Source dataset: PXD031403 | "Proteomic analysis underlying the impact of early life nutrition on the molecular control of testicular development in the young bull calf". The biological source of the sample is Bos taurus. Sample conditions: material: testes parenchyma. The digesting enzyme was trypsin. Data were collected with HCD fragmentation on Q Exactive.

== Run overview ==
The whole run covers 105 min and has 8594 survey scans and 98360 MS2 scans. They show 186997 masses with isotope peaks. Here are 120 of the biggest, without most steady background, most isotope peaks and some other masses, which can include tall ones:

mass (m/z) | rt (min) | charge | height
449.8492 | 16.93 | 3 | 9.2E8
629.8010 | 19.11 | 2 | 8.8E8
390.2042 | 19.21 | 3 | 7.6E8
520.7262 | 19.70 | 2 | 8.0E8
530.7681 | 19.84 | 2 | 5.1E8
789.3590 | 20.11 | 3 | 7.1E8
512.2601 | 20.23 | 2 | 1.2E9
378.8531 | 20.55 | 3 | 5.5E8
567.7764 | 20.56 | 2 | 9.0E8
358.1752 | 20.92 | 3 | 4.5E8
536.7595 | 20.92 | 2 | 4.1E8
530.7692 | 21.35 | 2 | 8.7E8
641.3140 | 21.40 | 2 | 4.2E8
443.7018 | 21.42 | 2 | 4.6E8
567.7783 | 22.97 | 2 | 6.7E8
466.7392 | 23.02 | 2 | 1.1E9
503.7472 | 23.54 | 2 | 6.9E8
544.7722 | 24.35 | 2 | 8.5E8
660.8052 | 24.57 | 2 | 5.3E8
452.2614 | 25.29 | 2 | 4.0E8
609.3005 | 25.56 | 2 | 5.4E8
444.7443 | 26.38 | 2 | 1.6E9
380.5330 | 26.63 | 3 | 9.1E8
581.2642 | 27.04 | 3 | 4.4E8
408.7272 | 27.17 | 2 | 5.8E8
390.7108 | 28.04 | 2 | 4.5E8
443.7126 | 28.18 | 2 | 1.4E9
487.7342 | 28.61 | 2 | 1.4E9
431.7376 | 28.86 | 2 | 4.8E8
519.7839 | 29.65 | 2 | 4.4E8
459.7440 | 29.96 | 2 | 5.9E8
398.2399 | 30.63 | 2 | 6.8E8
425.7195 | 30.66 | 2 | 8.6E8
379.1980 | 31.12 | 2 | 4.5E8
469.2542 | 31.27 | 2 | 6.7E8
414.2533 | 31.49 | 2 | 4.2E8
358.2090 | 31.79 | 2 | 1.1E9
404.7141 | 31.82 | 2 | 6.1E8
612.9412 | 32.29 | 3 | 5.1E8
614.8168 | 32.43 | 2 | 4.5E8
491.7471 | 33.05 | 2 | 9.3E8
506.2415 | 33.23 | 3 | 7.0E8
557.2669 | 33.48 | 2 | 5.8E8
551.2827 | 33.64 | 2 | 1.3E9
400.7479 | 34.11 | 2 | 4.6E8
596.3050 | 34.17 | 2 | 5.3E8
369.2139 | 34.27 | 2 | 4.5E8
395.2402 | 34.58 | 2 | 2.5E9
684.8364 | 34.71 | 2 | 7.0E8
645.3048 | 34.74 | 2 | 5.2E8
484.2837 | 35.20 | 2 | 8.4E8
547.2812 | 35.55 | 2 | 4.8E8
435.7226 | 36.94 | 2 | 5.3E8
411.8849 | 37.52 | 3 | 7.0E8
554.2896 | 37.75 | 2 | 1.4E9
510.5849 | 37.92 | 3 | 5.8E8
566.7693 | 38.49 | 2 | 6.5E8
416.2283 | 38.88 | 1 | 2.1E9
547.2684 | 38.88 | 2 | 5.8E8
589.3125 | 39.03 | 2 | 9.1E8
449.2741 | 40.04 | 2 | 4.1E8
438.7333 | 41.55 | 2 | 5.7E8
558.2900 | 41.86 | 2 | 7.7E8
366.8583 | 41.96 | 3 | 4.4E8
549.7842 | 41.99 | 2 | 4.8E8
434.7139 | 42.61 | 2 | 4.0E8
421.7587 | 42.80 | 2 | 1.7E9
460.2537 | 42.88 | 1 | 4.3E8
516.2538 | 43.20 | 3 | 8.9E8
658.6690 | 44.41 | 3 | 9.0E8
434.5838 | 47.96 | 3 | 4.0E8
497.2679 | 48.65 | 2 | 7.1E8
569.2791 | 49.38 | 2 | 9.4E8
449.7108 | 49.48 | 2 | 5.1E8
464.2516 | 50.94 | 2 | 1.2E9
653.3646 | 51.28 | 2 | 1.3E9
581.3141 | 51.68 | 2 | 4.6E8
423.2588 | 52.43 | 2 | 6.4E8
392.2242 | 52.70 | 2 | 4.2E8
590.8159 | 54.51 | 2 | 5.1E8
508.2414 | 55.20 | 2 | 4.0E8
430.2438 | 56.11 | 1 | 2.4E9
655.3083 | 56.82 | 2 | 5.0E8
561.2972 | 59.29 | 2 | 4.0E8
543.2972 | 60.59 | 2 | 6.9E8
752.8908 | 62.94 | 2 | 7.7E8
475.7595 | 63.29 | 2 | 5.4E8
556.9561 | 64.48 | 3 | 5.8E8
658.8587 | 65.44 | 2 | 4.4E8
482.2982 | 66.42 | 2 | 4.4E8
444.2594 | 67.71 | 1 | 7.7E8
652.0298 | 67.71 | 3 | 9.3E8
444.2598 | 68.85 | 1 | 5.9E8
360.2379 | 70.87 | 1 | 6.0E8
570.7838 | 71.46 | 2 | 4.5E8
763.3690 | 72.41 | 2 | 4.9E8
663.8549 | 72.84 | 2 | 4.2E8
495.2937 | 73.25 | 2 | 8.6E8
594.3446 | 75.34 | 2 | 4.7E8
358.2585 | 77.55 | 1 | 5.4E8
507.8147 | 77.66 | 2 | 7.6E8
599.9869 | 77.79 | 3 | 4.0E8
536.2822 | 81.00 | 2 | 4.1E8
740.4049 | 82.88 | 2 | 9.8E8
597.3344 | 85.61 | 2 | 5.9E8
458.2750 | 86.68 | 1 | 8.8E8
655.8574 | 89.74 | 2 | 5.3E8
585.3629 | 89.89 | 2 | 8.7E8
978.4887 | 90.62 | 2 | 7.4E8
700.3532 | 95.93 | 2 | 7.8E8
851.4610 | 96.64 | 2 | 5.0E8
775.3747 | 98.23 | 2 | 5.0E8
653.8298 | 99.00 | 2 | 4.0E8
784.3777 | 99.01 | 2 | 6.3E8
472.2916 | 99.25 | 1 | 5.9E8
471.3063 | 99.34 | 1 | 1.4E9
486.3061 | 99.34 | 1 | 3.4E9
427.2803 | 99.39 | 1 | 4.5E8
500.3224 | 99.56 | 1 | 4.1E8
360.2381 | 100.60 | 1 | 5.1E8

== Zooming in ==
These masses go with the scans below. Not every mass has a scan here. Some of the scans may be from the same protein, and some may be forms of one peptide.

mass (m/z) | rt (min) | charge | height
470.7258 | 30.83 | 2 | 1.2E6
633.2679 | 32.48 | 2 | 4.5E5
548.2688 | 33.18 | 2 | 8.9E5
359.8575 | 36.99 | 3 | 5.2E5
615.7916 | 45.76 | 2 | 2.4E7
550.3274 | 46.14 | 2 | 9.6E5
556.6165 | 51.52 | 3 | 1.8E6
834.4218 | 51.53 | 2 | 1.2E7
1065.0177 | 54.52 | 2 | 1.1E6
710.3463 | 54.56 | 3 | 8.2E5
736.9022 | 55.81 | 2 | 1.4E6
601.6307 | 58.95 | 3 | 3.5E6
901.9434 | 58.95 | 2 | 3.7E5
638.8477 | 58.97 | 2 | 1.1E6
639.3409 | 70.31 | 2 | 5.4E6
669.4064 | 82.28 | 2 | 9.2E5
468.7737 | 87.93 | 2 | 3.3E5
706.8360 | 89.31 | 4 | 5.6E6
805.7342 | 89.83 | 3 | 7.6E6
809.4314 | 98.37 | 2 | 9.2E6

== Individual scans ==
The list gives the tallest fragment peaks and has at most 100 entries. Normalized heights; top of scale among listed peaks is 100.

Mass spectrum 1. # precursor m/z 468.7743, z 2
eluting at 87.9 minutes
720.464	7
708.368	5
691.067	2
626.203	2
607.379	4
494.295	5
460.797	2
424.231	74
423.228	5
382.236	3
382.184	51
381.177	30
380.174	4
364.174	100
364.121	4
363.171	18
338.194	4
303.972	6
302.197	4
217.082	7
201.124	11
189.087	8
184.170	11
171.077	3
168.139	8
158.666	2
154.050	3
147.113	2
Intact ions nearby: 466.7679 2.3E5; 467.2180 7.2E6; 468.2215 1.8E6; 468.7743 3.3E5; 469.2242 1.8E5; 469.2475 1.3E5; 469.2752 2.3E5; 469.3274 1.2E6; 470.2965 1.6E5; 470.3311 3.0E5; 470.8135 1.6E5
Peak identities:
- 147.11: y1 +K
- 494.30: y4 +SFL
- 607.38: y5 +L
- 720.46: y6 +L
- 217.08: b2 +SE
- 189.09: a2
Ranked matches: {"SELLSFLK": "fairly confident"}

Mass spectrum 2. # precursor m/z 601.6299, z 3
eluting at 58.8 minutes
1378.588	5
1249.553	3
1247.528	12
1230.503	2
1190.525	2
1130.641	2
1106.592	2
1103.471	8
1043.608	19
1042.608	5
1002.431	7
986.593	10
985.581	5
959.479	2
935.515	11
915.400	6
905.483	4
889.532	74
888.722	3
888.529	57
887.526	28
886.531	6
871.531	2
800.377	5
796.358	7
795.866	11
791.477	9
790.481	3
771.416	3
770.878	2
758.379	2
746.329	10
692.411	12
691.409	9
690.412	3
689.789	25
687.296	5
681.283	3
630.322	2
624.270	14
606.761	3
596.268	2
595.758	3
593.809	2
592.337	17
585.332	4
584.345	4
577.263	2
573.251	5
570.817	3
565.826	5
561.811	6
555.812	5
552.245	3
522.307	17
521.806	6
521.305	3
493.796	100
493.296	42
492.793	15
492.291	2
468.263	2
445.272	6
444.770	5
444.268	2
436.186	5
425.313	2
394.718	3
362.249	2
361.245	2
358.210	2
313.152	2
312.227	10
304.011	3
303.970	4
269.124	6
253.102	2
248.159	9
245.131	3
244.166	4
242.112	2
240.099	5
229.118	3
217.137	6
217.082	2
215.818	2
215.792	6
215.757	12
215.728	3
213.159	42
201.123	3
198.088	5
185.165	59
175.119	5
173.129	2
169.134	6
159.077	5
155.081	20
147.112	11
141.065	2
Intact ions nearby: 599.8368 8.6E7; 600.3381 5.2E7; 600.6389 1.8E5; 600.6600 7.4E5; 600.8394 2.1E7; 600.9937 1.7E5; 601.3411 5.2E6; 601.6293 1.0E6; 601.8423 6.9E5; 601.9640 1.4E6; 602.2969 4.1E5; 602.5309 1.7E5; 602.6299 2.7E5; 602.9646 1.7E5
Peak identities:
- 147.11: y1 +K
- 436.19: y3 +C[Carbamidomethyl]E
- 573.25: y4 +H
- 687.30: y5 +N
- 800.38: y6 +L
- 915.40: y7 +D
- 1002.43: y8 +S
- 1103.47: y9 +T
- 552.25: y9++
- 1190.53: y10 +S
- 595.76: y10++
- 1247.53: y11 +G
- 624.27: y11++
- 1378.59: y12 +M
- 689.79: y12++
- 746.33: y13++ +L
- 795.87: y14++ +V
- 213.16: b2 +VI
- 312.23: b3 +V
- 425.31: b4 +L
- 1230.50: y11-NH3
- 681.28: y12-NH3++
- 185.17: a2
Ranked matches: {"VIVLMGSTSDLNHC[Carbamidomethyl]EK": "confident"}

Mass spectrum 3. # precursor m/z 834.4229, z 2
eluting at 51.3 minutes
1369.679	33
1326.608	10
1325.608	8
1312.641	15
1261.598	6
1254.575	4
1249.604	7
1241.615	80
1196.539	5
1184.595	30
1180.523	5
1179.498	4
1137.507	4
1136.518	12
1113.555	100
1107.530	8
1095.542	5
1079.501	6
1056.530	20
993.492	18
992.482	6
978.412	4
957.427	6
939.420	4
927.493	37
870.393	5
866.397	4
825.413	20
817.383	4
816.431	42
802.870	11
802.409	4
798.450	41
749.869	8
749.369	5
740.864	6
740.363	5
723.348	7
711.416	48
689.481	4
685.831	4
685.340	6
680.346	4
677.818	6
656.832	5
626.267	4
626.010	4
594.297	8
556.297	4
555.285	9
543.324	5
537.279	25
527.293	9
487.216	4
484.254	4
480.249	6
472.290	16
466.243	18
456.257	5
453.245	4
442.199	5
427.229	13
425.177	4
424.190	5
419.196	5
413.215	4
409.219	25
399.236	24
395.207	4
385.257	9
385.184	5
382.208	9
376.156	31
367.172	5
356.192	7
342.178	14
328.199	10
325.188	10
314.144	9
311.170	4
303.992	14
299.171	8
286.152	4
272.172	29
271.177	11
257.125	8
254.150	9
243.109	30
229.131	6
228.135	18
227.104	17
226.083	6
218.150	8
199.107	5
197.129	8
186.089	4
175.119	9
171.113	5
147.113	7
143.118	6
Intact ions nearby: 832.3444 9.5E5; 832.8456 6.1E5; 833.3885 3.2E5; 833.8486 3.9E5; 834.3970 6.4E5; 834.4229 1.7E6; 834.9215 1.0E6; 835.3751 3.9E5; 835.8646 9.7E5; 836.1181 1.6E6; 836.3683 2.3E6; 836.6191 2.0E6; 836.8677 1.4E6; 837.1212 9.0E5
Peak identities:
- 175.12: y1 +R
- 272.17: y2 +P
- 385.26: y3 +L
- 472.29: y4 +S
- 543.32: y5 +A
- 711.42: y7 +PA
- 798.45: y8 +S
- 927.49: y9 +E
- 1056.53: y10 +E
- 1113.56: y11 +G
- 1184.60: y12 +A
- 1241.62: y13 +G
- 1312.64: y14 +A
- 656.83: y14++
- 1369.68: y15 +G
- 685.34: y15++
- 749.37: y17++ +GA
- 171.11: b2 +GL
- 228.14: b3 +G
- 299.17: b4 +A
- 356.19: b5 +G
- 427.23: b6 +A
- 484.25: b7 +G
- 555.29: b8 +A
- 870.39: b11 +GEE
- 957.43: b12 +S
- 1196.54: b15 +PAA
- 1095.54: y11-H2O
- 740.36: y17-H2O++
- 740.86: y17-NH3++
- 409.22: b6-H2O
- 466.24: b7-H2O
- 537.28: b8-H2O
- 594.30: b9-H2O
- 723.35: b10-H2O
- 939.42: b12-H2O
- 143.12: a2
- 271.18: a4
- 328.20: a5
- 399.24: a6
- 456.26: a7
- 527.29: a8
- 825.41: precursor-H2O++
- 186.09: internal GAG
- 257.13: internal GAGA
- 749.87: y17++ 13C
Ranked matches: {"GLGAGAGAGEESPAASLPR": "confident"}

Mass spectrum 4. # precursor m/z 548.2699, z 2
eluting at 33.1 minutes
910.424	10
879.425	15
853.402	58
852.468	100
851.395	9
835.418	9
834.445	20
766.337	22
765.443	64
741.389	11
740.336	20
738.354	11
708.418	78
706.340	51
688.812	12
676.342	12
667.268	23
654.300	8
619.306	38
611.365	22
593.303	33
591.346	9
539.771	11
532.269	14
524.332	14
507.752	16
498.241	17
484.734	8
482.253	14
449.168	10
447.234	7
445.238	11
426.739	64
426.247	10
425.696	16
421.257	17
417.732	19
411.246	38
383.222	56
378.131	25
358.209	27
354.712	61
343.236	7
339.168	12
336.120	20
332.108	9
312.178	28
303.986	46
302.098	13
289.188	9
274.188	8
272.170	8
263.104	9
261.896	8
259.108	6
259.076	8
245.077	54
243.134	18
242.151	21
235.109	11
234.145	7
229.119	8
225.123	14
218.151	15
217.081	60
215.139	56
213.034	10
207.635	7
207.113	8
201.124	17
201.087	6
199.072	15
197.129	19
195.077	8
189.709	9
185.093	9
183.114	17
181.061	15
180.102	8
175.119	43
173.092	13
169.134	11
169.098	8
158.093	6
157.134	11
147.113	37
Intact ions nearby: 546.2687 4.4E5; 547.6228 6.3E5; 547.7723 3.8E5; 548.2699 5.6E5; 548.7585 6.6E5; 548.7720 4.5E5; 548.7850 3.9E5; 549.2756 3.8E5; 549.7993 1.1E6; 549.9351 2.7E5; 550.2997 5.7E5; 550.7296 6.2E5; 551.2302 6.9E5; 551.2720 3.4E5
Peak identities:
- 147.11: y1 +K
- 358.21: y3 +PN
- 445.24: y4 +S
- 532.27: y5 +S
- 619.31: y6 +S
- 706.34: y7 +S
- 853.40: y8 +F
- 243.13: b2 +EL
- 225.12: b2-H2O
- 215.14: a2
Ranked matches: {"ELFSSSSPNK": "confident"}

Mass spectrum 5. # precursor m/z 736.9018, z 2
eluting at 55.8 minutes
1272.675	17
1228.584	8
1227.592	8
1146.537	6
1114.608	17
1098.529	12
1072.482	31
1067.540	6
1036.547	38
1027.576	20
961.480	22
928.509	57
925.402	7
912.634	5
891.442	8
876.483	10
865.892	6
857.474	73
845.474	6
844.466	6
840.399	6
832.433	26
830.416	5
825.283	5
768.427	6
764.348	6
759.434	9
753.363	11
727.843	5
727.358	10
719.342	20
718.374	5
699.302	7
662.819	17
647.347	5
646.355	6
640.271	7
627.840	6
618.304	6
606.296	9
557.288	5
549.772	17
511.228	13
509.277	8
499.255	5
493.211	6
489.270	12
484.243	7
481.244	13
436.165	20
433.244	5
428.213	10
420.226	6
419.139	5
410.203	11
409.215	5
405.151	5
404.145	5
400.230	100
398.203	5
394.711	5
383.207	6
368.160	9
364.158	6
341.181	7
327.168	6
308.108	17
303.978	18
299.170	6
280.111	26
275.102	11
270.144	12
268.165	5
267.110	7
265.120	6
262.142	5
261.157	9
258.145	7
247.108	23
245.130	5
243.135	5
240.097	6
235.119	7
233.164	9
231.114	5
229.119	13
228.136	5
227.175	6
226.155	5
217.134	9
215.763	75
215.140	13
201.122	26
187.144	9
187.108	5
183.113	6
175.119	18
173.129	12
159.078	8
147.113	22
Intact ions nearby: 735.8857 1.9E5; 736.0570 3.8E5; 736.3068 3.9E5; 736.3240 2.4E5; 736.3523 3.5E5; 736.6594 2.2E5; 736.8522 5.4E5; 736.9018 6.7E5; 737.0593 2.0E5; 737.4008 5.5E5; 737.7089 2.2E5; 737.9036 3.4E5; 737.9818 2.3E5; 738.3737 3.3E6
Peak identities:
- 147.11: y1 +K
- 261.16: y2 +N
- 489.27: y4 +DL
- 857.47: y8
- 928.51: y9 +A
- 1027.58: y10 +V
- 1114.61: y11 +S
- 1272.68: y13 +SA
- 201.12: b2 +VT
- 627.84: y13-H2O++
- 183.11: b2-H2O
- 270.14: b3-H2O
- 341.18: b4-H2O
- 428.21: b5-H2O
- 173.13: a2
- 258.15: internal ASV
- 268.17: internal VAP
- 327.17: internal APSA
- 484.24: internal PSALD
Ranked matches: {"VTSASVAPSALDLNK": "confident"}

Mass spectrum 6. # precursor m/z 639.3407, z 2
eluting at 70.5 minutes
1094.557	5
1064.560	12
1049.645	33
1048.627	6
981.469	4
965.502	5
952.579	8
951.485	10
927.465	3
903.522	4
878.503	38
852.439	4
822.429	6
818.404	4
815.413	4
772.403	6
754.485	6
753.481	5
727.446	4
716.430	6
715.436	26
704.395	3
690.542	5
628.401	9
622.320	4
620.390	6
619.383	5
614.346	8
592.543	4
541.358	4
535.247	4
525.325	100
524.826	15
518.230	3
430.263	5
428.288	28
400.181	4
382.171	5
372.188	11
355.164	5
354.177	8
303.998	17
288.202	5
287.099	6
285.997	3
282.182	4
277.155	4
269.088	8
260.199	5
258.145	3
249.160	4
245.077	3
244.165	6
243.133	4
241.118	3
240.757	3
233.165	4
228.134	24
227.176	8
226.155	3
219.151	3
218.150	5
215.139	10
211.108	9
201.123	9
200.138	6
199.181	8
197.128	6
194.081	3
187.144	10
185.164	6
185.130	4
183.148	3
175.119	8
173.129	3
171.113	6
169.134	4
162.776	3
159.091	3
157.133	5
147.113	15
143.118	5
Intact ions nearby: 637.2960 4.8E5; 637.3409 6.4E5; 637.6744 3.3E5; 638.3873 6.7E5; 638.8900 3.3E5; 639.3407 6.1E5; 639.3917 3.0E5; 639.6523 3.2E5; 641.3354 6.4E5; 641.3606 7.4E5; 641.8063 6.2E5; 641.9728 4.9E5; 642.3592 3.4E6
Peak identities:
- 147.11: y1 +K
- 218.15: y2 +A
- 428.29: y4 +PL
- 628.40: y6 +SL
- 715.44: y7 +S
- 878.50: y8 +Y
- 287.10: b4
- 400.18: b5 +L
- 200.14: y2-H2O
- 201.12: y2-NH3
- 269.09: b4-H2O
- 382.17: b5-H2O
- 372.19: a5
- 228.13: internal GGL
- 282.18: internal PLA
Ranked matches: {"GDGGLYSSLPLAK": "confident"}

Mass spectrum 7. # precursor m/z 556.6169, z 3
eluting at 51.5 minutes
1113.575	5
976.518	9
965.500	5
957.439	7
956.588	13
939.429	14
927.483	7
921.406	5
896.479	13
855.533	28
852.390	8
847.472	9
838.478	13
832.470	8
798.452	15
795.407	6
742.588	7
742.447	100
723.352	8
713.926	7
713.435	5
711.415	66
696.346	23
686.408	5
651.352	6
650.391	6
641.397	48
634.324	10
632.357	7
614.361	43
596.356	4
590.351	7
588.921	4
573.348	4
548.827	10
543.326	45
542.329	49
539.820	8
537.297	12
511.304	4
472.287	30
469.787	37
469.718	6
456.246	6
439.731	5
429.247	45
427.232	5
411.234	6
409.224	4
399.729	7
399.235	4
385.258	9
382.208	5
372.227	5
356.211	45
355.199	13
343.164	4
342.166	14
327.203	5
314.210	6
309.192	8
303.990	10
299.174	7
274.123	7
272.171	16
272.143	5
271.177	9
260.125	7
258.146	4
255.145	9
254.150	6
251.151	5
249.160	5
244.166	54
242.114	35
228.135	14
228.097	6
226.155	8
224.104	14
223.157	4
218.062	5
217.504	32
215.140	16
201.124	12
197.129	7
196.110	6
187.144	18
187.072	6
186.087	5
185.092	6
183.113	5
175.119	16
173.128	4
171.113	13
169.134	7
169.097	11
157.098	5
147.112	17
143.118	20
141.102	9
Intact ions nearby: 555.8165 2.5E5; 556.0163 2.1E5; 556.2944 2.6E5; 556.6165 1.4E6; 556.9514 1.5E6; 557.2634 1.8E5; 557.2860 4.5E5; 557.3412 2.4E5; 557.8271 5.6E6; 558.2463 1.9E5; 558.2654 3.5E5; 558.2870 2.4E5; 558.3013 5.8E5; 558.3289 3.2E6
Same neutral mass as scan 3, at another charge and at about the same time. The peaks in common include scan 3's y2, y3, y4, y5, y7, y8, y9 and y11.
Peak identities:
- 175.12: y1 +R
- 272.17: y2 +P
- 385.26: y3 +L
- 472.29: y4 +S
- 543.33: y5 +A
- 614.36: y6 +A
- 711.42: y7 +P
- 356.21: y7++
- 798.45: y8 +S
- 399.73: y8++
- 927.48: y9 +E
- 1113.58: y11 +GE
- 171.11: b2 +GL
- 228.14: b3 +G
- 299.17: b4 +A
- 427.23: b6 +GA
- 957.44: b12
- 255.15: y2-NH3
- 596.36: y6-H2O
- 409.22: b6-H2O
- 723.35: b10-H2O
- 852.39: b11-H2O
- 939.43: b12-H2O
- 143.12: a2
- 271.18: a4
- 399.24: a6
- 186.09: internal GAG
Ranked matches: {"GLGAGAGAGEESPAASLPR": "confident"}

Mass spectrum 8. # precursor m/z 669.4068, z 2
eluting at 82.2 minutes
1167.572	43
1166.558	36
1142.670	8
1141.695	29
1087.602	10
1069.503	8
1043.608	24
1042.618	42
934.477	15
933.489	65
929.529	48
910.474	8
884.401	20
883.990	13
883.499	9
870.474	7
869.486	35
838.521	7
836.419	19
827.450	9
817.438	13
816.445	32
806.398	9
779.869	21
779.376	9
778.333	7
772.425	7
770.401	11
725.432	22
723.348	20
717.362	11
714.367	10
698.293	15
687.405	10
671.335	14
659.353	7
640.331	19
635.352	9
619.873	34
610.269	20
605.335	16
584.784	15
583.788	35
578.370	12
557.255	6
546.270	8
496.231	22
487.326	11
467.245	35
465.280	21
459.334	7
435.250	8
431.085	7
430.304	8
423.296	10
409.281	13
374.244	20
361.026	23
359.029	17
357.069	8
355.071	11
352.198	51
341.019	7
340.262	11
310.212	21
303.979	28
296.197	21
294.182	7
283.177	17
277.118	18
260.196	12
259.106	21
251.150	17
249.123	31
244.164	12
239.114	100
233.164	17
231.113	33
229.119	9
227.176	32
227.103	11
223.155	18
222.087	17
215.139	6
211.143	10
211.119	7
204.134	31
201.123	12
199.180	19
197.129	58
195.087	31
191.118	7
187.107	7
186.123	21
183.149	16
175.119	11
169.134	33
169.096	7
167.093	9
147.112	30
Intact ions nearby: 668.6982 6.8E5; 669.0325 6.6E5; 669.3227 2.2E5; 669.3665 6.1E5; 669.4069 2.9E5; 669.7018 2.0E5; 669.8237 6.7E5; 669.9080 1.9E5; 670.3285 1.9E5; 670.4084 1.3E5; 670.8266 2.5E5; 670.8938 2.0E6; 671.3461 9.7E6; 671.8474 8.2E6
Peak identities:
- 147.11: y1 +K
- 260.20: y2 +I
- 430.30: y4 +GI
- 687.41: y6 +EQ
- 816.45: y7 +E
- 929.53: y8 +L
- 1042.62: y9 +L
- 1141.70: y10 +V
- 619.87: y11++ +P
- 197.13: b2 +VP
- 296.20: b3 +V
- 409.28: b4 +L
- 169.13: a2
Ranked matches: {"VPVLLEEQGIIK": "confident"}

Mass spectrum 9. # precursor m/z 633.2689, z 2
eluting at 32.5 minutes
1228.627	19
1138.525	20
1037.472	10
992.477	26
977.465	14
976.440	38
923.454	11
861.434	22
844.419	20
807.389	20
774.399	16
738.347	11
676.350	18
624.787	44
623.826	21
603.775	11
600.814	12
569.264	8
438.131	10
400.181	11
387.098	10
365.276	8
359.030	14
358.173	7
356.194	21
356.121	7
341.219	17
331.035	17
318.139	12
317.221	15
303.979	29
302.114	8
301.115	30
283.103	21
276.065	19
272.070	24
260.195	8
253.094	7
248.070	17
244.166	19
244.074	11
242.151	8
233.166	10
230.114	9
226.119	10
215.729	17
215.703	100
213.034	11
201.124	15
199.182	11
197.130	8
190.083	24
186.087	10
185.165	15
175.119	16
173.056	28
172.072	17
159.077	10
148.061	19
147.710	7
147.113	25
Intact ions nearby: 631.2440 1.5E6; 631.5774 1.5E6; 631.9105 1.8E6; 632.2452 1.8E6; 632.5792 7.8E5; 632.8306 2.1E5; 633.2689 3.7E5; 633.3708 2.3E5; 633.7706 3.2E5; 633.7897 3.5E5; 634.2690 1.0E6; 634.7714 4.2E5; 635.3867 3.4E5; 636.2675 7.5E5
Peak identities:
- 147.11: y1 +K
- 260.20: y2 +I
- 317.22: y3 +G
- 774.40: y7
- 861.43: y8 +S
- 976.44: y9 +D
- 844.42: y8-NH3
- 272.07: b2-H2O
- 387.10: b3-H2O
Ranked matches: {"EC[Carbamidomethyl]DSDDNLGIK": "fairly confident"}

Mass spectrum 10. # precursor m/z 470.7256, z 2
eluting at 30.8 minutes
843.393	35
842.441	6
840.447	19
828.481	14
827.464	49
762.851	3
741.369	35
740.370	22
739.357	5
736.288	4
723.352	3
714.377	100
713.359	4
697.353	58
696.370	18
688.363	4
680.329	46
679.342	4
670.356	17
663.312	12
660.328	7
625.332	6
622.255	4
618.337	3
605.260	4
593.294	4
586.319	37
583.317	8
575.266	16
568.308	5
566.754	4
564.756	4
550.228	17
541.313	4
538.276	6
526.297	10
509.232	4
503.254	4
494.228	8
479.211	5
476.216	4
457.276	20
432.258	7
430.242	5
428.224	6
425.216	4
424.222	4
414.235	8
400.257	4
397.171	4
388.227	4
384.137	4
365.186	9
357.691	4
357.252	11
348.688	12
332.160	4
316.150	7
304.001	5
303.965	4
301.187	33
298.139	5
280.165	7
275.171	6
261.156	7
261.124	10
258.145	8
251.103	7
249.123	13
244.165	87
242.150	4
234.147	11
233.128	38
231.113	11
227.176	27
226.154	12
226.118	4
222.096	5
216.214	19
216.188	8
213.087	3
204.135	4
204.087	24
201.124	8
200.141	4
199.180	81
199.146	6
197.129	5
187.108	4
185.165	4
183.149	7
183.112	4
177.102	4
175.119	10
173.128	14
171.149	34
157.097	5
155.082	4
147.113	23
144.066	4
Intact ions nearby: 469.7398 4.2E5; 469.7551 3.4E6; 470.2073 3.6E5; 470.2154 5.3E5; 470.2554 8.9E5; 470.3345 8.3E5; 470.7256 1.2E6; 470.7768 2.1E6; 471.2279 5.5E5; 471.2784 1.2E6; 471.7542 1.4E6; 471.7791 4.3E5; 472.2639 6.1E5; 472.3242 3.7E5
Peak identities:
- 147.11: y1 +K
- 234.15: y2 +S
- 365.19: y3 +M
- 494.23: y4 +E
- 593.29: y5 +V
- 680.33: y6 +S
- 843.39: y7 +Y
- 261.12: b2 +PY
- 476.22: y4-H2O
- 233.13: a2
Ranked matches: {"PYSVEMSK": "fairly confident"}

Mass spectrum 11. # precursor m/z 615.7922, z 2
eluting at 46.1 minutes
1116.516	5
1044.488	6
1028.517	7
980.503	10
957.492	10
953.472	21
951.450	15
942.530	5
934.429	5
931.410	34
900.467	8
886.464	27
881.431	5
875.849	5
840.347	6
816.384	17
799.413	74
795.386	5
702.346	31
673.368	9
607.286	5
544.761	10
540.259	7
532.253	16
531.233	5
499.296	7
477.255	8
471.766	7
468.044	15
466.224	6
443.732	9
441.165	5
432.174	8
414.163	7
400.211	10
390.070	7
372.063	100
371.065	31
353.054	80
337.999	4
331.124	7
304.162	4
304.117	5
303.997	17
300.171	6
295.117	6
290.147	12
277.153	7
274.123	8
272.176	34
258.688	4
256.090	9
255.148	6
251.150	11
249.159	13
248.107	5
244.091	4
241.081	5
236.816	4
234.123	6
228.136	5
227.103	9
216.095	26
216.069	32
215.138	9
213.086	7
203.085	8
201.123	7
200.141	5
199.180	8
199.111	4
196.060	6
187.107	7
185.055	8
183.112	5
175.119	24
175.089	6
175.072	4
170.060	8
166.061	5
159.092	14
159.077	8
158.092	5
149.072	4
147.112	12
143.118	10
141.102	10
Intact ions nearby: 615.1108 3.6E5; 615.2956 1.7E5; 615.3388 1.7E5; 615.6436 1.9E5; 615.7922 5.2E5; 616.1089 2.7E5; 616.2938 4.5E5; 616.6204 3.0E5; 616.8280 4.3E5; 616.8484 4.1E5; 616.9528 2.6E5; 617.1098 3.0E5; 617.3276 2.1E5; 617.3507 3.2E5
Peak identities:
- 175.12: y1 +R
- 304.16: y2 +E
- 532.25: y4 +PM
- 799.41: y7 +PGL
- 400.21: y7++
- 900.47: y8 +T
- 957.49: y9 +G
- 1028.52: y10 +A
- 331.12: b4
- 432.17: b5 +T
- 158.09: y1-NH3
- 185.06: b2-H2O
- 256.09: b3-H2O
- 414.16: b5-H2O
- 175.07: a2
- 607.29: precursor-NH3++
Ranked matches: {"DSAGTPGLPMER": "confident"}

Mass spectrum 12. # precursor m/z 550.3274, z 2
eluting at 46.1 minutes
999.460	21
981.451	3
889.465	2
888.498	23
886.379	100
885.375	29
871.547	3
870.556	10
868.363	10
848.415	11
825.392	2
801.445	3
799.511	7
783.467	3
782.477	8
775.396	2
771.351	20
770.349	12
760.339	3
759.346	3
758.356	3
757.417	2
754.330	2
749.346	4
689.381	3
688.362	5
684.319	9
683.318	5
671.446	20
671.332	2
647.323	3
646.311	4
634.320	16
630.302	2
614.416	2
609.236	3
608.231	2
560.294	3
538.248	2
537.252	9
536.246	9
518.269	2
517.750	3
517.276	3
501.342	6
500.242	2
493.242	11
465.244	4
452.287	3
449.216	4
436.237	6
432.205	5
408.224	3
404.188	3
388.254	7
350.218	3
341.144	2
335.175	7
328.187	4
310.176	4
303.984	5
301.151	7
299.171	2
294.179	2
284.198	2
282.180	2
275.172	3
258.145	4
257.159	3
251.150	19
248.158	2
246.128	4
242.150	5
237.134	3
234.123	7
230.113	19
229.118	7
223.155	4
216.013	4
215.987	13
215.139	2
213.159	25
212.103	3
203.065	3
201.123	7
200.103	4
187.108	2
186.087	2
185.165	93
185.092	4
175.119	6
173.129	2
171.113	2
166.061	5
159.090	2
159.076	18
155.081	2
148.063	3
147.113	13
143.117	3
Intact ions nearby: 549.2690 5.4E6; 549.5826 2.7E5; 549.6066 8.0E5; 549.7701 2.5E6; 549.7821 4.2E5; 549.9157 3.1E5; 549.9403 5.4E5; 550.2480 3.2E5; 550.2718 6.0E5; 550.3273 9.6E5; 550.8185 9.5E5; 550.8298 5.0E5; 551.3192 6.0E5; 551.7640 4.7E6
Peak identities:
- 147.11: y1 +K
- 275.17: y2 +Q
- 388.25: y3 +L
- 501.34: y4 +L
- 614.42: y5 +I
- 671.45: y6 +G
- 799.51: y7 +Q
- 159.08: b2 +TG
- 230.11: b3 +A
- 301.15: b4 +A
- 257.16: y2-H2O
- 258.15: y2-NH3
- 782.48: y7-NH3
- 212.10: b3-H2O
Ranked matches: {"TGAAQGILLQK": "confident"}
Likely co-fragmented peptide: VLDSFSNGMK/2 at m/z 549.27, with b2 213.16, b3 328.19, y3 335.18, y4 449.22, y5 536.25, y6 683.32, y7 770.35, y8 885.38

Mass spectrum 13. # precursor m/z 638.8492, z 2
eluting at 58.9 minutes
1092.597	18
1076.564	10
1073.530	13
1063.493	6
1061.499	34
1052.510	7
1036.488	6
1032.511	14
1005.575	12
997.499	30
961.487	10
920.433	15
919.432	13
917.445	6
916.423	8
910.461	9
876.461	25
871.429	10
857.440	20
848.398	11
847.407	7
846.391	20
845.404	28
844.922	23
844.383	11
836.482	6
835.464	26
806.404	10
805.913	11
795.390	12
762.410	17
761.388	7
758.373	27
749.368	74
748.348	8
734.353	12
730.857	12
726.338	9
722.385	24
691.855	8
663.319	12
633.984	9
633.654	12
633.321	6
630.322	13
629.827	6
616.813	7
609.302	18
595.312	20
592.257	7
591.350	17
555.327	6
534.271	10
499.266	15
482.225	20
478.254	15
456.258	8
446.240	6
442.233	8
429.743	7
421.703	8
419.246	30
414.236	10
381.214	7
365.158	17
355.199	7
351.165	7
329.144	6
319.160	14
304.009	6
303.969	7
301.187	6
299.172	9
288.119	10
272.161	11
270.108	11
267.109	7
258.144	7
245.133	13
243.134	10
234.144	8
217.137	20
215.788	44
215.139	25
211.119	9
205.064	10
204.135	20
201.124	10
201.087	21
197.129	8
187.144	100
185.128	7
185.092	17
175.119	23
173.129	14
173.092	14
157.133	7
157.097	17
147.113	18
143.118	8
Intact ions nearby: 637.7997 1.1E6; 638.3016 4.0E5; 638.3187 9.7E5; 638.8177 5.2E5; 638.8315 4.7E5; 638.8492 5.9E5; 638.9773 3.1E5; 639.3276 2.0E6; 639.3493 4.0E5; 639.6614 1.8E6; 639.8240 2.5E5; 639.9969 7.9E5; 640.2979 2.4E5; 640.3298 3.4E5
Peak identities:
- 147.11: y1 +K
- 446.24: y4 +NGQ
- 609.30: y5 +Y
- 722.39: y6 +L
- 835.46: y7 +L
- 1005.58: y9 +GL
- 1092.60: y10 +S
- 185.09: b2 +SP
- 329.14: b4 +SG
- 442.23: b5 +L
- 258.14: y2-NH3
- 157.10: a2
- 414.24: a5
Ranked matches: {"SPSGLLLYNGQK": "fairly confident"}
Likely co-fragmented peptide: ARVEVERDNLAEDIMR/3 at m/z 639.33, with y1 175.12, y3 419.25, b4 456.26, y4 534.27, b5 555.33, y5 663.32, y6 734.35

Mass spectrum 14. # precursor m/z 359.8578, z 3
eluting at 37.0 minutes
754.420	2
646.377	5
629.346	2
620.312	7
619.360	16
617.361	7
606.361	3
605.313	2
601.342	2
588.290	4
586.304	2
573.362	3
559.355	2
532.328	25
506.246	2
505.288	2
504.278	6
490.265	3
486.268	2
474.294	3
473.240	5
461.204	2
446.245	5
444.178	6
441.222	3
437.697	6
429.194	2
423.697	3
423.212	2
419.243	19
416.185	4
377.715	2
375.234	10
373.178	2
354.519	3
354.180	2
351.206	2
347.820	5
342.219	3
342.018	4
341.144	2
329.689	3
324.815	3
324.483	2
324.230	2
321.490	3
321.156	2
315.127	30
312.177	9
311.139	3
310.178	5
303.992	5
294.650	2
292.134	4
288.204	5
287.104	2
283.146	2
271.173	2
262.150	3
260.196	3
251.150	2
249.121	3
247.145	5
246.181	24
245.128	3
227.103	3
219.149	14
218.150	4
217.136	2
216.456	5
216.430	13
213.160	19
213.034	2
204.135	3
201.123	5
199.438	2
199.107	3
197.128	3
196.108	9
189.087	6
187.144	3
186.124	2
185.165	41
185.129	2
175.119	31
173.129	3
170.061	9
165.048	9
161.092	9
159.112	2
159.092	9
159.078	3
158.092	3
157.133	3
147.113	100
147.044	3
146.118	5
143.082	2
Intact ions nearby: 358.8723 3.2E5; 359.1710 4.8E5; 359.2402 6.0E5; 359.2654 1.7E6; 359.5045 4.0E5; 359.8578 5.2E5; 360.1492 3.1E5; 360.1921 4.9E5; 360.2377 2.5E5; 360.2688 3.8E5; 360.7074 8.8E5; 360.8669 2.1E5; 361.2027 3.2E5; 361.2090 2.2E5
Peak identities:
- 175.12: y1 +R
- 262.15: y2 +S
- 375.23: y3 +L
- 504.28: y4 +E
- 617.36: y5 +L
- 754.42: y6 +H
- 377.72: y6++
- 446.25: y7++ +H
- 461.20: b3 +WHH
- 158.09: y1-NH3
- 486.27: y4-H2O
- 354.18: precursor-NH3+++
- 159.09: immonium W
Ranked matches: {"WHHLELSR": "fairly confident"}

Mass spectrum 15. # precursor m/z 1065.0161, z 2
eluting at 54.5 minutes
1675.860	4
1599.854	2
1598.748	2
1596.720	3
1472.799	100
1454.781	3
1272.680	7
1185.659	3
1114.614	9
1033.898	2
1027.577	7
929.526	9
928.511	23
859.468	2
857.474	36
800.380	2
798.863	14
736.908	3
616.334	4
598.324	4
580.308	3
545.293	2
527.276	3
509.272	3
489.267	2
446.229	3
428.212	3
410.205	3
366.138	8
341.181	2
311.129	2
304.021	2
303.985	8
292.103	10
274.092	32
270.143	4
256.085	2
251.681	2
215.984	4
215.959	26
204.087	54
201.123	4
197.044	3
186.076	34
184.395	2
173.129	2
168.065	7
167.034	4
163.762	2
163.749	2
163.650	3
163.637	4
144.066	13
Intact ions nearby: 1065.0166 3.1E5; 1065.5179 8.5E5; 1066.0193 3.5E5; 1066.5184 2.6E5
Peak identities:
- 489.27: y4
- 857.47: y8
- 928.51: y9 +A
- 1027.58: y10 +V
- 1114.61: y11 +S
- 1185.66: y12 +A
- 1272.68: y13 +S
- 201.12: b2 +VT
- 446.23: b5 +SAS
- 545.29: b6 +V
- 616.33: b7 +A
- 270.14: b3-H2O
- 341.18: b4-H2O
- 428.21: b5-H2O
- 527.28: b6-H2O
- 598.32: b7-H2O
- 173.13: a2
- 144.07: HexNAc fragment
- 168.07: HexNAc-2H2O
- 186.08: HexNAc-H2O
- 204.09: HexNAc
- 274.09: NeuAc-H2O
- 292.10: NeuAc
- 366.14: HexHexNAc
- 736.91: Y0++
- 1472.80: Y0
- 1675.86: Y1
Ranked matches: {"VTSASVAPSALDLNK, carrying O-linked sugar of composition HexNAc1Hex1NeuAc1 (+656.228 Da) at an undetermined site": "fairly confident"}

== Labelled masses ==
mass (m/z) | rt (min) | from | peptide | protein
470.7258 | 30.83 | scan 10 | PYSVEMSK | COMMD8
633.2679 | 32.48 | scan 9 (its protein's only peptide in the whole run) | EC[Carbamidomethyl]DSDDNLGIK | ZNF451 (rests on one peptide)
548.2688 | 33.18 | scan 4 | ELFSSSSPNK | TIMM21
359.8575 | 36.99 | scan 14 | WHHLELSR | AGRN
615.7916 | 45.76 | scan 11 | DSAGTPGLPMER | AGRN
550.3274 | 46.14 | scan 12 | TGAAQGILLQK | AGRN
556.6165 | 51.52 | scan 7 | GLGAGAGAGEESPAASLPR | PGRMC2
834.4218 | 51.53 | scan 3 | GLGAGAGAGEESPAASLPR | PGRMC2
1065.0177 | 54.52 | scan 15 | VTSASVAPSALDLNK, carrying O-linked sugar of composition HexNAc1Hex1NeuAc1 (+656.228 Da) at an undetermined site | AGRN
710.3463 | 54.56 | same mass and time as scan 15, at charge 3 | VTSASVAPSALDLNK with O-linked sugar of composition HexNAc1Hex1NeuAc1 (+656.228 Da); the site is not settled | AGRN
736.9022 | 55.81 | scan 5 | VTSASVAPSALDLNK | AGRN
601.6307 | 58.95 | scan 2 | VIVLMGSTSDLNHC[Carbamidomethyl]EK | PAICS
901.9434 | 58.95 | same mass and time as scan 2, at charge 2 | VIVLMGSTSDLNHC[Carbamidomethyl]EK | PAICS
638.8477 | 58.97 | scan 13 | SPSGLLLYNGQK | AGRN
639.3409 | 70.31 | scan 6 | GDGGLYSSLPLAK | NGFR
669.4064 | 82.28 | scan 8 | VPVLLEEQGIIK | CTPS2
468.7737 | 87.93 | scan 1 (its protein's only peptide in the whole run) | SELLSFLK | INTS8 (rests on one peptide)
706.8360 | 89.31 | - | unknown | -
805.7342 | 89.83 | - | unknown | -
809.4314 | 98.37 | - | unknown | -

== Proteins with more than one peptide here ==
- Scans 5, 11, 12, 13, 14 and 15: 5 peptides of Agrin (AGRN, A0A3Q1LTY7). These scans cover residues 375-385, 1006-1020, 1116-1127, 1477-1484 and 1695-1706 of its 2068 residues.